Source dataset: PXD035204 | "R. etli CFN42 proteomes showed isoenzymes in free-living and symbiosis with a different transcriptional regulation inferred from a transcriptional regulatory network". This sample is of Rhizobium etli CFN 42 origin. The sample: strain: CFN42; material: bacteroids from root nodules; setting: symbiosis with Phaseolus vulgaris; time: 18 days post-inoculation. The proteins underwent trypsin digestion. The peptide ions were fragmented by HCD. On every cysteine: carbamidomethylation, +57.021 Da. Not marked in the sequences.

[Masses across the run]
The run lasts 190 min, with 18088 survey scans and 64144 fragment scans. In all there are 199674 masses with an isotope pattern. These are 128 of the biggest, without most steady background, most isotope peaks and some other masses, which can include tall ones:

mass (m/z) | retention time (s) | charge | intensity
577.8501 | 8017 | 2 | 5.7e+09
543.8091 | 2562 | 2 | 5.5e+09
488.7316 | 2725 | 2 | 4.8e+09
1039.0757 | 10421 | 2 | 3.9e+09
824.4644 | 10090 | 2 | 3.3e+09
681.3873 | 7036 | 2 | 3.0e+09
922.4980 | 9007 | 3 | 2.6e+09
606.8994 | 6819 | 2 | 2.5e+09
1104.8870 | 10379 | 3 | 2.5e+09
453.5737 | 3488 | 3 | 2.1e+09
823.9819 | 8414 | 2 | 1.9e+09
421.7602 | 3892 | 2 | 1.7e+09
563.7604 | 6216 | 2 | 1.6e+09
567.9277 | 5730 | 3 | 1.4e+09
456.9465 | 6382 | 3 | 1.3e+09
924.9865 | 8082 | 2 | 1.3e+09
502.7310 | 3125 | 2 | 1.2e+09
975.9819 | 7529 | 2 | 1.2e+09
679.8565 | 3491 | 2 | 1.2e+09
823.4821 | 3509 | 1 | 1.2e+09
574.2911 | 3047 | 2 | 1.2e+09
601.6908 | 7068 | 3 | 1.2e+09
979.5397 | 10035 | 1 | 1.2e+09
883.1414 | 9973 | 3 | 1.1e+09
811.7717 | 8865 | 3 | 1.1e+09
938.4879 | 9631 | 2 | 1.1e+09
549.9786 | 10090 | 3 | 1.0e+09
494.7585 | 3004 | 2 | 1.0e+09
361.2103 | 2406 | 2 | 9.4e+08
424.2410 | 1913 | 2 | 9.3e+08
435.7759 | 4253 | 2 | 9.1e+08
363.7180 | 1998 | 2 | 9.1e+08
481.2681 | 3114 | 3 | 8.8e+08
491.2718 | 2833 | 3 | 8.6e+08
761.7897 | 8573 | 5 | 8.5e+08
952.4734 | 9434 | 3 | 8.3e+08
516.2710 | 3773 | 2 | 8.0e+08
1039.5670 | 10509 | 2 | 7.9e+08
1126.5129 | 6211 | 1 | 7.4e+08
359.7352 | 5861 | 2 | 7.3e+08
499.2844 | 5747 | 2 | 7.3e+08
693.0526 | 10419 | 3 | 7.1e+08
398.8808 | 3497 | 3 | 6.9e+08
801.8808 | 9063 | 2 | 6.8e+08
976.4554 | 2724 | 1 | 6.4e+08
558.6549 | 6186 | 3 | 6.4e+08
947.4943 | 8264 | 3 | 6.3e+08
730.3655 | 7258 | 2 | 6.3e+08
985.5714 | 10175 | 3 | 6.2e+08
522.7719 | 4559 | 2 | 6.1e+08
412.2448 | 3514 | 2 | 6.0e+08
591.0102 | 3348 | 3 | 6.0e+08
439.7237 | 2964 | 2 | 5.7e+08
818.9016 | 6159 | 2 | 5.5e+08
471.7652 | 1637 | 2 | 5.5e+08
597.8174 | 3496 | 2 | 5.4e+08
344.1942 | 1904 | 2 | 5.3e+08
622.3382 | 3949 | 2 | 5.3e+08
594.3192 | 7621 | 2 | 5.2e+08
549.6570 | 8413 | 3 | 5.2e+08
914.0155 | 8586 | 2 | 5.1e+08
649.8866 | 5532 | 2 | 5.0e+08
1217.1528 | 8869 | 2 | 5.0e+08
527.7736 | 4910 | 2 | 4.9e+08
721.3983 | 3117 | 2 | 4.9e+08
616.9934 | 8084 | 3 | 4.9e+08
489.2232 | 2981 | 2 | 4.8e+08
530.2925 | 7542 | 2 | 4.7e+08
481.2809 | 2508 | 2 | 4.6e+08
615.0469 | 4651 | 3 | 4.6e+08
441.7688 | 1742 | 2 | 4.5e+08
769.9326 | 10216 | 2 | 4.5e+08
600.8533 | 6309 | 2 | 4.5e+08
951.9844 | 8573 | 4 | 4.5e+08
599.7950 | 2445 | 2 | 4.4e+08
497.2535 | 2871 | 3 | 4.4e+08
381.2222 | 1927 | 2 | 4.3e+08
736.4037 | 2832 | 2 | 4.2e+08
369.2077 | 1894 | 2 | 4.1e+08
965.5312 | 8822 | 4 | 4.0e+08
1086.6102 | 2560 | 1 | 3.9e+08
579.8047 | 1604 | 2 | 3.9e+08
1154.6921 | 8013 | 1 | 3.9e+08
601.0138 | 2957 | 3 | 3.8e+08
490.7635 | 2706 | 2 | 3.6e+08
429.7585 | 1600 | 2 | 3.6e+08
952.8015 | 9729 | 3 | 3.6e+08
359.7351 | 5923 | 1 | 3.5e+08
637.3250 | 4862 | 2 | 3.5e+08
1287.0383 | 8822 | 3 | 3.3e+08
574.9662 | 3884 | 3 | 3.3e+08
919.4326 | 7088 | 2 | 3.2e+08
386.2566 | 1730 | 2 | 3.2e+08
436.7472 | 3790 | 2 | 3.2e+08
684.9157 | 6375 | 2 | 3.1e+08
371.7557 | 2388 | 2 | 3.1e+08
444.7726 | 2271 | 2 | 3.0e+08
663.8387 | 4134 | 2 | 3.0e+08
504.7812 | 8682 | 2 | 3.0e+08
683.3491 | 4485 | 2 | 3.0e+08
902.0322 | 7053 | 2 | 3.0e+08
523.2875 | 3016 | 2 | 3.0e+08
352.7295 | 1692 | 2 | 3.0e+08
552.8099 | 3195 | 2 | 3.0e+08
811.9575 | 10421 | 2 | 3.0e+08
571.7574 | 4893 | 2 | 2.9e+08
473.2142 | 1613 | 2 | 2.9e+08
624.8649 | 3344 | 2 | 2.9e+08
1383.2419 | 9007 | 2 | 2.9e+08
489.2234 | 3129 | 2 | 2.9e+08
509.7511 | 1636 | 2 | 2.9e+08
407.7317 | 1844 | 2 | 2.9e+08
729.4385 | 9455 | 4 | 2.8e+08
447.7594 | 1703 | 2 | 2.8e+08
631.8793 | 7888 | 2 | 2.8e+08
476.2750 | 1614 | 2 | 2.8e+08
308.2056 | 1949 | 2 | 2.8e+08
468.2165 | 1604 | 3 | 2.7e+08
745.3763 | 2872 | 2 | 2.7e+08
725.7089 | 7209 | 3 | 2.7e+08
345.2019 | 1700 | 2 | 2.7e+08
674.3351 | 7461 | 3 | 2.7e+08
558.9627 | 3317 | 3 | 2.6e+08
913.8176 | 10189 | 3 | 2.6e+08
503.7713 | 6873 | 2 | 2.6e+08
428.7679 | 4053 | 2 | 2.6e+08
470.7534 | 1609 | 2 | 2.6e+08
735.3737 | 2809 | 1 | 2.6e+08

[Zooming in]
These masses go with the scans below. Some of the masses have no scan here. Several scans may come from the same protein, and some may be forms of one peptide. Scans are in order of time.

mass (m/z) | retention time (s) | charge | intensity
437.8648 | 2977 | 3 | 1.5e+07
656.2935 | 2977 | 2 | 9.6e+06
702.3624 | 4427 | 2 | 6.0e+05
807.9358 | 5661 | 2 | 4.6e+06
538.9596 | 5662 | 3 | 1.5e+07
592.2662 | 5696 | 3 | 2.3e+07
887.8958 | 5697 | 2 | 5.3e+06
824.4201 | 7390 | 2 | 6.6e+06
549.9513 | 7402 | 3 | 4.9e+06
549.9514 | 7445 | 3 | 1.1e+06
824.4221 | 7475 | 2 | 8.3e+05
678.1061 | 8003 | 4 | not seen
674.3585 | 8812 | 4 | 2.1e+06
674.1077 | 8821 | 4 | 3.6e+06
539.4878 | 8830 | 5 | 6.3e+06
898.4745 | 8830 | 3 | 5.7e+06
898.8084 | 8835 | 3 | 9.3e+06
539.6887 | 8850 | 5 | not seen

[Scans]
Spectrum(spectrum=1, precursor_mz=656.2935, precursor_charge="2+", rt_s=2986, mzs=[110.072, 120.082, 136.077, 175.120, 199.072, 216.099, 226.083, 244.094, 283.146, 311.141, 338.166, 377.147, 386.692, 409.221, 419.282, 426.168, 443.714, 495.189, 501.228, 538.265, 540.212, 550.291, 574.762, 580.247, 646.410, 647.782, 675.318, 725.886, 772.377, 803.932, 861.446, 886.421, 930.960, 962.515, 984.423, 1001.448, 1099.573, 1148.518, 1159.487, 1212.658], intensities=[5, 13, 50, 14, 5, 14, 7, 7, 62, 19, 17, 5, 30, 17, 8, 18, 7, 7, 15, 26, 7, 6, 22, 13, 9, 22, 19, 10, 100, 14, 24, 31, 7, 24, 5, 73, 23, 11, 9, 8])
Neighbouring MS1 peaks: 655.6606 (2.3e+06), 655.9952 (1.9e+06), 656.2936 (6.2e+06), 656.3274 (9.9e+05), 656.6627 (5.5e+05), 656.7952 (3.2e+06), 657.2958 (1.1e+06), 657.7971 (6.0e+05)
Candidates: {"YFDNPHEAYR": "99%"}
Annotation: y1+ 175.120, y3+ 409.221, y4+ 538.265, y5+ 675.318, y5++ 338.166, y6+ 772.377, y6++ 386.692, y7+ 886.421, y7++ 443.714, y8+ 1001.448, y8++ 501.228, y9+ 1148.518, y9++ 574.762, b2+ 311.141, b3+ 426.168, b4+ 540.212, y8-NH3+ 984.423, a2+ 283.146, prec-NH3++ 647.782, int. FDN 377.147, imm H 110.072, imm F 120.082, imm Y 136.077

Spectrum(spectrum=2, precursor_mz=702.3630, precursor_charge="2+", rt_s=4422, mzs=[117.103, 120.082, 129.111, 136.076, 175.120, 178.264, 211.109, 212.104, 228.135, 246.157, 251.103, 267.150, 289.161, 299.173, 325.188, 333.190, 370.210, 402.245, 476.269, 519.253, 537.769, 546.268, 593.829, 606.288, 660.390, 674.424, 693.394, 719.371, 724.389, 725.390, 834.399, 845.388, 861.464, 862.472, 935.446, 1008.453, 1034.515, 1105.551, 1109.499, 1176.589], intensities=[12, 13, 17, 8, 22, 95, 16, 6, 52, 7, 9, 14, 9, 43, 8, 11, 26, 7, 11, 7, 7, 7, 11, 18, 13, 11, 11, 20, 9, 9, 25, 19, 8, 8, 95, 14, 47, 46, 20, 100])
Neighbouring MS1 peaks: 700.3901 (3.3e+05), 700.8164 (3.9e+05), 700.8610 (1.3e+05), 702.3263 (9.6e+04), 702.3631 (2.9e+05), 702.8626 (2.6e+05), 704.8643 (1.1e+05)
Candidates: {"VQAAVTDISADASR": "99%"}
Annotation: y1+ 175.120, y3+ 333.190, y5+ 519.253, y6+ 606.288, y7+ 719.371, y8+ 834.399, y9+ 935.446, y10+ 1034.515, y11+ 1105.551, y12+ 1176.589, b2+ 228.135, b3+ 299.173, b4+ 370.210, b2-NH3+ 211.109

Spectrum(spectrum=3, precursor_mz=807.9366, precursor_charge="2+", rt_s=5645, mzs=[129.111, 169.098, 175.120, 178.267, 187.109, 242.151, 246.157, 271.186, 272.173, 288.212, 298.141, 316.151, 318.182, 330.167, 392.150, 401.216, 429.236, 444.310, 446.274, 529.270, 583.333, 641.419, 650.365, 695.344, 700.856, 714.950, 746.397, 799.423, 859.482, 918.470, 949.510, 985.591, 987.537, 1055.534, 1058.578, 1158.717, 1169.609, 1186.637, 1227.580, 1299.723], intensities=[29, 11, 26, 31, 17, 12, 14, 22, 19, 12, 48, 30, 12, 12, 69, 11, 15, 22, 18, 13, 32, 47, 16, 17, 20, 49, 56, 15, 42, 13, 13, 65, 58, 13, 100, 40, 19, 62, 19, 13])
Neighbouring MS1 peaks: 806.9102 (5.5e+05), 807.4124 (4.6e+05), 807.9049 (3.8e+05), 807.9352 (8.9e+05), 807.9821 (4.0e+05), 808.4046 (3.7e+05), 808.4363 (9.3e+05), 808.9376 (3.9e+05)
Candidates: {"VSELQAQIYHTVAR": "99%"}
Annotation: y1+ 175.120, y2+ 246.157, y4+ 446.274, y5+ 583.333, y6+ 746.397, y7+ 859.482, y8+ 987.537, y9+ 1058.578, y10+ 1186.637, y11+ 1299.723, y11++ 650.365, b2+ 187.109, b3+ 316.151, b4+ 429.236, b10+ 1169.609, b2-H2O+ 169.098, b3-H2O+ 298.141, prec-NH3++ 799.423, int. LQ 242.151, int. SEL 330.167

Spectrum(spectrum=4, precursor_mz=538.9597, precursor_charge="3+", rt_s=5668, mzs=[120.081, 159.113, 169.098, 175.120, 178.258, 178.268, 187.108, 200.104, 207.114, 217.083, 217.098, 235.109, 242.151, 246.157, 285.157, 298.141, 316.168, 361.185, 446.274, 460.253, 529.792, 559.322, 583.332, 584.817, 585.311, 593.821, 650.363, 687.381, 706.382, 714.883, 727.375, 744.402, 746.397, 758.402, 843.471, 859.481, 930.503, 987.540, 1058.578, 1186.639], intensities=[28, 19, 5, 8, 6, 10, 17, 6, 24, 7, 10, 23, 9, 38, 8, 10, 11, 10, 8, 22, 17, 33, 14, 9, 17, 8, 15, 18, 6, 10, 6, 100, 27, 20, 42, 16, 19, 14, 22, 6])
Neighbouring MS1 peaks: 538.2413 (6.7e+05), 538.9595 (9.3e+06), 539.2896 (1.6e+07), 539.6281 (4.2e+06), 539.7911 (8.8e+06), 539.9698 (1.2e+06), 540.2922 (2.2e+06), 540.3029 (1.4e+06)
Same neutral mass as scan 3, at another charge and at about the same time. The peaks in common include scan 3's y4+, y5+, y6+, y7+, y8+, y9+, y10+ and y11++.
Candidates: {"VSELQAQIYHTVAR": "99%"}
Annotation: y1+ 175.120, y2+ 246.157, y4+ 446.274, y5+ 583.332, y6+ 746.397, y7+ 859.481, y8+ 987.540, y9+ 1058.578, y9++ 529.792, y10+ 1186.639, y10++ 593.821, y11++ 650.363, y12++ 714.883, y13++ 758.402, b2+ 187.108, y10-H2O++ 584.817, b2-H2O+ 169.098, b3-H2O+ 298.141, a2+ 159.113, int. QA 200.104, int. SE 217.083, int. LQ 242.151

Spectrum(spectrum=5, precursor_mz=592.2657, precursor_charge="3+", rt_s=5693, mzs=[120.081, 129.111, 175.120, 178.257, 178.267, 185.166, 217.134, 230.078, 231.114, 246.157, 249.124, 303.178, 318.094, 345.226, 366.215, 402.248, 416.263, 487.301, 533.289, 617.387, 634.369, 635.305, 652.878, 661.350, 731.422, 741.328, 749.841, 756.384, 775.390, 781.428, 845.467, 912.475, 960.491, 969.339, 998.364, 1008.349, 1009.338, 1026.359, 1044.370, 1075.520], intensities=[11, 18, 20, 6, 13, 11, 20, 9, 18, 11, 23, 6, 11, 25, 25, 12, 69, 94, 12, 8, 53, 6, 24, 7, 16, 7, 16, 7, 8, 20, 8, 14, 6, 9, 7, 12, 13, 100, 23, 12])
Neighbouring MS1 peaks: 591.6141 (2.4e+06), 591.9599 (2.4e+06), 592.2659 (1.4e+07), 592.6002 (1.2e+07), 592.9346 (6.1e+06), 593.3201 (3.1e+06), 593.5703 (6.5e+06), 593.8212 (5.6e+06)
Candidates: {"EFNDGHDDGGPFAAVAR": "99%"}
Annotation: y1+ 175.120, y2+ 246.157, y3+ 345.226, y4+ 416.263, y5+ 487.301, y6+ 634.369, y7+ 731.422, y7++ 366.215, y9+ 845.467, y10+ 960.491, y11+ 1075.520, y13++ 635.305, y15++ 749.841, b10+ 1044.370, y15-NH3++ 741.328, b9-H2O+ 969.339, b10-H2O+ 1026.359, a2+ 249.124, int. ND 230.078, imm F 120.081

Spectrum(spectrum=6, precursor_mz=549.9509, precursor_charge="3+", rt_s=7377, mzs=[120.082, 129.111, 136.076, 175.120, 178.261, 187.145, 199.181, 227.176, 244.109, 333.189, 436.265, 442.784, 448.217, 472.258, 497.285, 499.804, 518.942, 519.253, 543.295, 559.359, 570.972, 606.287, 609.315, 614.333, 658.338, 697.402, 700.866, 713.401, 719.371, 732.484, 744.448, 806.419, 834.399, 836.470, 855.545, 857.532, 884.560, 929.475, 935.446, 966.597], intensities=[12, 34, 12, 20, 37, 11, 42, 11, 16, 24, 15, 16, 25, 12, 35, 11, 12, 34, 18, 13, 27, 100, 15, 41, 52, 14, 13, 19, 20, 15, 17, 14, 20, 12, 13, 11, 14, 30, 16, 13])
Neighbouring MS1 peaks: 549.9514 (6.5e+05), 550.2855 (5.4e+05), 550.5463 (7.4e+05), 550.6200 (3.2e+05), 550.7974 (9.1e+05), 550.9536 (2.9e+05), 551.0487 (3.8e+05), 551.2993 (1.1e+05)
Compared with scan 2, the neutral mass is about 244.12 Da heavier. Recurring here: that scan's y1+, y3+, y5+, y6+, y7+, y8+ and y9+. Shifted by that mass: scan 2's b2+ to 472.258 (b4+ here), b3+ to 543.295 (b5+ here), b4+ to 614.333 (b6+ here).
Candidates: {"PFVQAAVTDISADASR": "99%"}
Annotation: y1+ 175.120, y3+ 333.189, y4+ 448.217, y5+ 519.253, y6+ 606.287, y7+ 719.371, y8+ 834.399, y9+ 935.446, b4+ 472.258, b5+ 543.295, b6+ 614.333, b7+ 713.401, b9+ 929.475, imm F 120.082

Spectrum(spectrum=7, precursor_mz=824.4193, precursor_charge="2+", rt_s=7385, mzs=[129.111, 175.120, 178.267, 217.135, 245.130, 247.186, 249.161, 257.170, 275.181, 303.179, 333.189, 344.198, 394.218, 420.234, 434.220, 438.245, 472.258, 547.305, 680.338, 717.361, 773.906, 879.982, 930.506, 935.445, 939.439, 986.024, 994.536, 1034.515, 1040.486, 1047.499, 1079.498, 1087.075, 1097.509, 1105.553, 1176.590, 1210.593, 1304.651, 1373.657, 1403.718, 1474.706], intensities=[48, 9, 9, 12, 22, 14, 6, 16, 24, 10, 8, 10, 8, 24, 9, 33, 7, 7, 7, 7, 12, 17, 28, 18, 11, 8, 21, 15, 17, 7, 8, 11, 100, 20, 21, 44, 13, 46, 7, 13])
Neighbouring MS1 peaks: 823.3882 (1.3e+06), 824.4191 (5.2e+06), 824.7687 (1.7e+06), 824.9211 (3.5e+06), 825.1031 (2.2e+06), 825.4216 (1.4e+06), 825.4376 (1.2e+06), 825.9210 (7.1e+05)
Same neutral mass as scan 6, at another charge and at about the same time. Recurring here: that scan's b4+, y1+, y3+ and y9+.
Candidates: {"PFVQAAVTDISADASR": "90%"}
Annotation: y1+ 175.120, y3+ 333.189, y9+ 935.445, y10+ 1034.515, y11+ 1105.553, y12+ 1176.590, y13+ 1304.651, y14+ 1403.718, b2+ 245.130, b3+ 344.198, b4+ 472.258, a2+ 217.135

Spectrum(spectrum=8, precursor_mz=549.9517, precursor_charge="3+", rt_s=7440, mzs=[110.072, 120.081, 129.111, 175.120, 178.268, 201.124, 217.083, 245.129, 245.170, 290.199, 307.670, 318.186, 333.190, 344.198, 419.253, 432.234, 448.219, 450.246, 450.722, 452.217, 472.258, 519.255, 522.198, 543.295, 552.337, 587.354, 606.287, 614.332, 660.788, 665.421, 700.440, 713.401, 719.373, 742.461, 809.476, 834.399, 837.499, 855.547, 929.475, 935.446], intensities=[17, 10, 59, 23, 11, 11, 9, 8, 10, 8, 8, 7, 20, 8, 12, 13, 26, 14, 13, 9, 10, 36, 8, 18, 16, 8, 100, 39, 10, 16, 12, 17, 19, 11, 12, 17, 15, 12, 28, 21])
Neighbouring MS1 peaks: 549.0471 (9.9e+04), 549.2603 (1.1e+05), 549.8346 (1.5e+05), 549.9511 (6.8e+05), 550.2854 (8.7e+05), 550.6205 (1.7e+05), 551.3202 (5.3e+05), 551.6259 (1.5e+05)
Same precursor as scan 6. Shared peaks include scan 6's y1+, y3+, y4+, y5+, y6+, y7+, y8+ and y9+.
Candidates: {"PFVQAAVTDISADASR": "99%"}
Annotation: y1+ 175.120, y3+ 333.190, y4+ 448.219, y5+ 519.255, y6+ 606.287, y7+ 719.373, y8+ 834.399, y9+ 935.446, b2+ 245.129, b3+ 344.198, b4+ 472.258, b5+ 543.295, b6+ 614.332, b7+ 713.401, b9+ 929.475, int. VT 201.124, int. TD 217.083, imm F 120.081

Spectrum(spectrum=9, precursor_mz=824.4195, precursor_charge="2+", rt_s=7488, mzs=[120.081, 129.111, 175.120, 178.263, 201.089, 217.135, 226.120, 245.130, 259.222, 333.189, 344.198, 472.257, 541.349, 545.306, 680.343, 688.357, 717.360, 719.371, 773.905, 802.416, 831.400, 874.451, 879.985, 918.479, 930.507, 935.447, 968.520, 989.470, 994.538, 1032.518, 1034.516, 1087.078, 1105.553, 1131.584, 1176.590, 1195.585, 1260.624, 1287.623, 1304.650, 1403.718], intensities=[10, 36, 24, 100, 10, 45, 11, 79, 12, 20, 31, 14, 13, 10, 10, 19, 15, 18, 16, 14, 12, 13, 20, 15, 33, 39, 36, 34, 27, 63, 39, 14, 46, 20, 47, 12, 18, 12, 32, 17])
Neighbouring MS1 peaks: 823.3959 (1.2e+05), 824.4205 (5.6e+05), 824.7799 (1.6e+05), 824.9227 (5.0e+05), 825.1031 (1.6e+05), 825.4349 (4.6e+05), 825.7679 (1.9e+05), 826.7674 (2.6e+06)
Same precursor as scan 7, but 2 min later. Shared peaks include scan 7's y1+, y3+, y9+, y10+, y11+, y12+, y13+ and y14+.
Candidates: {"PFVQAAVTDISADASR": "99%"}
Annotation: y1+ 175.120, y3+ 333.189, y7+ 719.371, y9+ 935.447, y10+ 1034.516, y11+ 1105.553, y12+ 1176.590, y13+ 1304.650, y14+ 1403.718, b2+ 245.130, b3+ 344.198, b4+ 472.257, y13-NH3+ 1287.623, a2+ 217.135, imm F 120.081

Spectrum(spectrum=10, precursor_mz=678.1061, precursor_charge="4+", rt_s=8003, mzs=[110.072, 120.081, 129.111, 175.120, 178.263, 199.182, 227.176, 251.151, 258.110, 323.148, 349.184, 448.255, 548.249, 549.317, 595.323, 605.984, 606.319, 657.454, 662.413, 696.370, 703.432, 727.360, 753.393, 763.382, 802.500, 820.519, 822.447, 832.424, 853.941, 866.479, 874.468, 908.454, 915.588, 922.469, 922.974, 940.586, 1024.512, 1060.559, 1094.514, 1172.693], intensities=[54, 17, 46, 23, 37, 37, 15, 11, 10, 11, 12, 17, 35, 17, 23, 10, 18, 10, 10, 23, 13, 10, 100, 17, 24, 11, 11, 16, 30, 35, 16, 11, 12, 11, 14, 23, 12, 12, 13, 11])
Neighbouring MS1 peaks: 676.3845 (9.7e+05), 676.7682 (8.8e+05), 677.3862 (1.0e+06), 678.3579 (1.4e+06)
Candidates: {"LLGQHIIYM(ox)VHNDVGHLGTFVSSR": "99%"}
Annotation: y1+ 175.120, y3+ 349.184, y4+ 448.255, y5+ 595.323, y6+ 696.370, y7+ 753.393, y8+ 866.479, y10+ 1060.559, y14++ 763.382, y18++ 1024.512, b2+ 227.176, b5+ 549.317, b15++ 853.941, b16++ 922.469, a2+ 199.182, int. HI 251.151, int. GQH 323.148, imm H 110.072, imm F 120.081, b16++ isotope 922.974

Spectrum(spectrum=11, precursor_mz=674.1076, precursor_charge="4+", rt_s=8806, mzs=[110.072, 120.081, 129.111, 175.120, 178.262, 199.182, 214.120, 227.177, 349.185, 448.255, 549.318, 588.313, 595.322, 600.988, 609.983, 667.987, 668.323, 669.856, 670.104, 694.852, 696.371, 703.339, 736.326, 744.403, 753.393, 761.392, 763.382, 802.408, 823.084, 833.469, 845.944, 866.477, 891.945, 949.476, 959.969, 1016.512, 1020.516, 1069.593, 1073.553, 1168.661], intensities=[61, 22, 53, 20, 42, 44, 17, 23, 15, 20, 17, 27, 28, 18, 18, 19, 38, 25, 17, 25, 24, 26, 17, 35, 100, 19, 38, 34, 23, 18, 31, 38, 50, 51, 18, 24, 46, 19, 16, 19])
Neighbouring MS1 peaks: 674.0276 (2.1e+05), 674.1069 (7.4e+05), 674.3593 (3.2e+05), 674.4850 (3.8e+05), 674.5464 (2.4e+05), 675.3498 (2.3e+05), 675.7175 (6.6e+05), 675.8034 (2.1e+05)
Relative to scan 10, this peptide measures about 15.99 Da lighter. The peaks in common include that scan's y1+, y3+, y4+, y5+, y6+, y7+, y8+ and y14++. Shifted by that mass, divided by the ion's charge: that scan's b15++ to 845.944, y18++ to 1016.512.
Candidates: {"LLGQHIIYMVHNDVGHLGTFVSSR": "99%"}
Annotation: y1+ 175.120, y3+ 349.185, y4+ 448.255, y5+ 595.322, y6+ 696.371, y7+ 753.393, y8+ 866.477, y13++ 694.852, y14++ 763.382, y17++ 959.969, y18++ 1016.512, y20+++ 761.392, y22+++ 823.084, b2+ 227.177, b5+ 549.318, b9+ 1069.593, b10+ 1168.661, b15++ 845.944, b16+++ 609.983, a2+ 199.182, prec-NH3++++ 669.856, imm H 110.072, imm F 120.081, prec-NH3++++ isotope 670.104

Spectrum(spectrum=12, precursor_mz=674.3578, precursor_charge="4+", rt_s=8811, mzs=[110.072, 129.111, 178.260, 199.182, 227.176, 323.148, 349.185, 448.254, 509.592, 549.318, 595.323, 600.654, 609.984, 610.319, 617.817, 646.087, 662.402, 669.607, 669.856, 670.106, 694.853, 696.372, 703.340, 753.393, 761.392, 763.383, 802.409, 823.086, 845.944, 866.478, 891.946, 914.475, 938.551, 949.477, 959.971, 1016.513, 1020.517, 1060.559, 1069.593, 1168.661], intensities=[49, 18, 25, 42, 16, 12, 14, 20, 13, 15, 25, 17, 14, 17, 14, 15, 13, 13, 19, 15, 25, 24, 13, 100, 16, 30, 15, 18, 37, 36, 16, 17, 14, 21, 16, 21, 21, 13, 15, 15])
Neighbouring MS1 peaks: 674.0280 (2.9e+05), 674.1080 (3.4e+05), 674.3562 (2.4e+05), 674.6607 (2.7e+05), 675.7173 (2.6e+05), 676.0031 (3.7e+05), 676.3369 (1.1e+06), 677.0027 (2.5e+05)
Candidates: {"LLGQHIIYMVHNDVGHLGTFVSSR selected as M+1": "99%"}
Annotation: y3+ 349.185, y4+ 448.254, y5+ 595.323, y6+ 696.372, y7+ 753.393, y8+ 866.478, y10+ 1060.559, y13++ 694.853, y14++ 763.383, y17++ 959.971, y18++ 1016.513, y20+++ 761.392, y22+++ 823.086, b2+ 227.176, b5+ 549.318, b6+ 662.402, b8+ 938.551, b9+ 1069.593, b10+ 1168.661, b15++ 845.944, b16++ 914.475, b16+++ 609.984, a2+ 199.182, prec-H2O++++ 669.607, prec-NH3++++ 669.856, int. GQH 323.148, imm H 110.072, b16+++ isotope 610.319, prec-NH3++++ isotope 670.106

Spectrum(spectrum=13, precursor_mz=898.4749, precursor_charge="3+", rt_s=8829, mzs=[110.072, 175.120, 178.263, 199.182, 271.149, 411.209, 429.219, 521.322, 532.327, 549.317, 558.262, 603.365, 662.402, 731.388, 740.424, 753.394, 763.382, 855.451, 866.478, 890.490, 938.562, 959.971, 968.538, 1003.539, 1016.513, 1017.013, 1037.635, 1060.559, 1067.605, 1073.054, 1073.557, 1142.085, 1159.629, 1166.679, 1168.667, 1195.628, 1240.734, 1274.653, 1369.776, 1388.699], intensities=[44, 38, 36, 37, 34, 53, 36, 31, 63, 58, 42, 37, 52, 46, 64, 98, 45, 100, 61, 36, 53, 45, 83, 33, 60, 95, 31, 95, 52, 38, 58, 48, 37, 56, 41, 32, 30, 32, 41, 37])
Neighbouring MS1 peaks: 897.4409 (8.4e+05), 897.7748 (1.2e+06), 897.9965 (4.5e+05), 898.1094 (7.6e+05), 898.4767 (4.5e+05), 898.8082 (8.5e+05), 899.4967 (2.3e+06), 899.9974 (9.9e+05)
Same neutral mass as scan 11, in a different charge state and at about the same time. The peaks in common include that scan's b5+, b10+, y1+, y7+, y8+, y14++, y17++ and y18++.
Candidates: {"LLGQHIIYMVHNDVGHLGTFVSSR": "99%"}
Annotation: y1+ 175.120, y7+ 753.394, y8+ 866.478, y9+ 1003.539, y10+ 1060.559, y11+ 1159.629, y12+ 1274.653, y13+ 1388.699, y14++ 763.382, y17++ 959.971, y18++ 1016.513, y19++ 1073.054, b5+ 549.317, b6+ 662.402, b10+ 1168.667, a2+ 199.182, a5+ 521.322, imm H 110.072, y18++ isotope 1017.013, y19++ isotope 1073.557

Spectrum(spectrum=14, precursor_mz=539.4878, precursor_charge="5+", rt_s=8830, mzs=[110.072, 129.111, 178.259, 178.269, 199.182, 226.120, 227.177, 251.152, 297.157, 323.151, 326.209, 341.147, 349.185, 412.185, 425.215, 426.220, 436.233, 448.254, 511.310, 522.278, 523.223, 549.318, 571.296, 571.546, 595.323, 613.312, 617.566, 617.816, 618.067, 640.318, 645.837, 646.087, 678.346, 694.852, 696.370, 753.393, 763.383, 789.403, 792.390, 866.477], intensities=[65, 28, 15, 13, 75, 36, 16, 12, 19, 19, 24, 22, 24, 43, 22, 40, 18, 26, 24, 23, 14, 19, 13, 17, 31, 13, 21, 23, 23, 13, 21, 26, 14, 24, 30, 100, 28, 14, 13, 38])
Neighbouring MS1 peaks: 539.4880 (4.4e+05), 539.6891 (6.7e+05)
Same neutral mass as scan 13, at another charge and at about the same time. The peaks in common include scan 13's b5+, y7+, y8+ and y14++.
Candidates: {"LLGQHIIYMVHNDVGHLGTFVSSR": "90%"}
Annotation: y3+ 349.185, y4+ 448.254, y5+ 595.323, y6+ 696.370, y7+ 753.393, y8+ 866.477, y13++ 694.852, y14++ 763.383, y17+++ 640.318, b2+ 227.177, b5+ 549.318, a2+ 199.182, int. HI 251.152, int. LGQH 436.233, imm H 110.072

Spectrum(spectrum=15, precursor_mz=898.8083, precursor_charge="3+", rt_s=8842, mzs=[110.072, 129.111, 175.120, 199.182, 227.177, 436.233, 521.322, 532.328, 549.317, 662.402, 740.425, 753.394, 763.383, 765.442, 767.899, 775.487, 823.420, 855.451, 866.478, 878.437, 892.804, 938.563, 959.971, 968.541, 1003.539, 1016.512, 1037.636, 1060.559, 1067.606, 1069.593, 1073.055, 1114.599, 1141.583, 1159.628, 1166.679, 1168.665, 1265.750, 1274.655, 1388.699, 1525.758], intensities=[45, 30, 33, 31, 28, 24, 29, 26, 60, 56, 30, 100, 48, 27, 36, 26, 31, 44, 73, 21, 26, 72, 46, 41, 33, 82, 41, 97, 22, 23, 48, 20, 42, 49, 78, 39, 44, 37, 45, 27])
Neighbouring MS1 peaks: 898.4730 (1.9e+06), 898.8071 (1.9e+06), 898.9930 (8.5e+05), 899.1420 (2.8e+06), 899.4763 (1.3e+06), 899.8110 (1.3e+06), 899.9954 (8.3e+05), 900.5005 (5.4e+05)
Candidates: {"LLGQHIIYMVHNDVGHLGTFVSSR selected as M+1": "99%"}
Annotation: y1+ 175.120, y7+ 753.394, y8+ 866.478, y9+ 1003.539, y10+ 1060.559, y11+ 1159.628, y12+ 1274.655, y13+ 1388.699, y14+ 1525.758, y14++ 763.383, y16++ 878.437, y17++ 959.971, y18++ 1016.512, y19++ 1073.055, y20++ 1141.583, b2+ 227.177, b5+ 549.317, b6+ 662.402, b7+ 775.487, b9+ 1069.593, b10+ 1168.665, b13++ 767.899, a2+ 199.182, a5+ 521.322, prec-NH3+++ 892.804, int. LGQH 436.233, imm H 110.072

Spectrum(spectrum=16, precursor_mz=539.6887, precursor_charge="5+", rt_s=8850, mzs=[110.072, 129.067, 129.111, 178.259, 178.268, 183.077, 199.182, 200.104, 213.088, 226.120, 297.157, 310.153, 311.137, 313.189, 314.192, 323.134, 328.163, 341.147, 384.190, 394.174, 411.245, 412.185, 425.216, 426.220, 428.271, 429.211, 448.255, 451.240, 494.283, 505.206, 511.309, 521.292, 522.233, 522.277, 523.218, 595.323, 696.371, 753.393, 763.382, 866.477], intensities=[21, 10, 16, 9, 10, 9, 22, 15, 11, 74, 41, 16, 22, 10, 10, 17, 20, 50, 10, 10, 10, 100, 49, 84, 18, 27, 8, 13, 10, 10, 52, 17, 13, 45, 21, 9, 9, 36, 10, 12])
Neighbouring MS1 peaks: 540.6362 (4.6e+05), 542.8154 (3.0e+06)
Candidates: {"LLGQHIIYMVHNDVGHLGTFVSSR selected as M+1": "90%"}
Annotation: y4+ 448.255, y5+ 595.323, y6+ 696.371, y7+ 753.393, y8+ 866.477, y14++ 763.382, a2+ 199.182, imm H 110.072

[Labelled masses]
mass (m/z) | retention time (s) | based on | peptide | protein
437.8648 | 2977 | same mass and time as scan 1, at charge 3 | YFDNPHEAYR | Hypothetical conserved protein (Q8KL08)
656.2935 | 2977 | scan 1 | YFDNPHEAYR | Hypothetical conserved protein (Q8KL08)
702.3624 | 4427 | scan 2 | VQAAVTDISADASR | Hypothetical conserved protein (Q8KL08)
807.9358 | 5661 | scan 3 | VSELQAQIYHTVAR | Hypothetical conserved protein (Q8KL08)
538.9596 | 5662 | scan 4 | VSELQAQIYHTVAR | Hypothetical conserved protein (Q8KL08)
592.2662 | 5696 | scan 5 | EFNDGHDDGGPFAAVAR | Hypothetical conserved protein (Q8KL08)
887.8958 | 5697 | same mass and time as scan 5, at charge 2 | EFNDGHDDGGPFAAVAR | Hypothetical conserved protein (Q8KL08)
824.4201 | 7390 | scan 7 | PFVQAAVTDISADASR | Hypothetical conserved protein (Q8KL08)
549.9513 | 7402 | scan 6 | PFVQAAVTDISADASR | Hypothetical conserved protein (Q8KL08)
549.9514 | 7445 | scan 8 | PFVQAAVTDISADASR | Hypothetical conserved protein (Q8KL08)
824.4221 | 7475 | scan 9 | PFVQAAVTDISADASR | Hypothetical conserved protein (Q8KL08)
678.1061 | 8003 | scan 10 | LLGQHIIYM(ox)VHNDVGHLGTFVSSR | Hypothetical conserved protein (Q8KL08)
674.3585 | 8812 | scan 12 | LLGQHIIYMVHNDVGHLGTFVSSR selected as M+1 | Hypothetical conserved protein (Q8KL08)
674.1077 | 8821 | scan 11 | LLGQHIIYMVHNDVGHLGTFVSSR | Hypothetical conserved protein (Q8KL08)
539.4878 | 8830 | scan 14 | LLGQHIIYMVHNDVGHLGTFVSSR | Hypothetical conserved protein (Q8KL08)
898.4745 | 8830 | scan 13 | LLGQHIIYMVHNDVGHLGTFVSSR | Hypothetical conserved protein (Q8KL08)
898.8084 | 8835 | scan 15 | LLGQHIIYMVHNDVGHLGTFVSSR selected as M+1 | Hypothetical conserved protein (Q8KL08)
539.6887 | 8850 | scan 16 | LLGQHIIYMVHNDVGHLGTFVSSR selected as M+1 | Hypothetical conserved protein (Q8KL08)

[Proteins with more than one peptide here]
- Scans 1, 2, 3, 4, 5, 6, 7, 8, 9, 10, 11, 12, 13, 14, 15 and 16: 6 peptides of Hypothetical conserved protein (RHE_PD00079, Q8KL08). These scans cover residues 431-454, 508-554 and 637-646 of its 796 residues.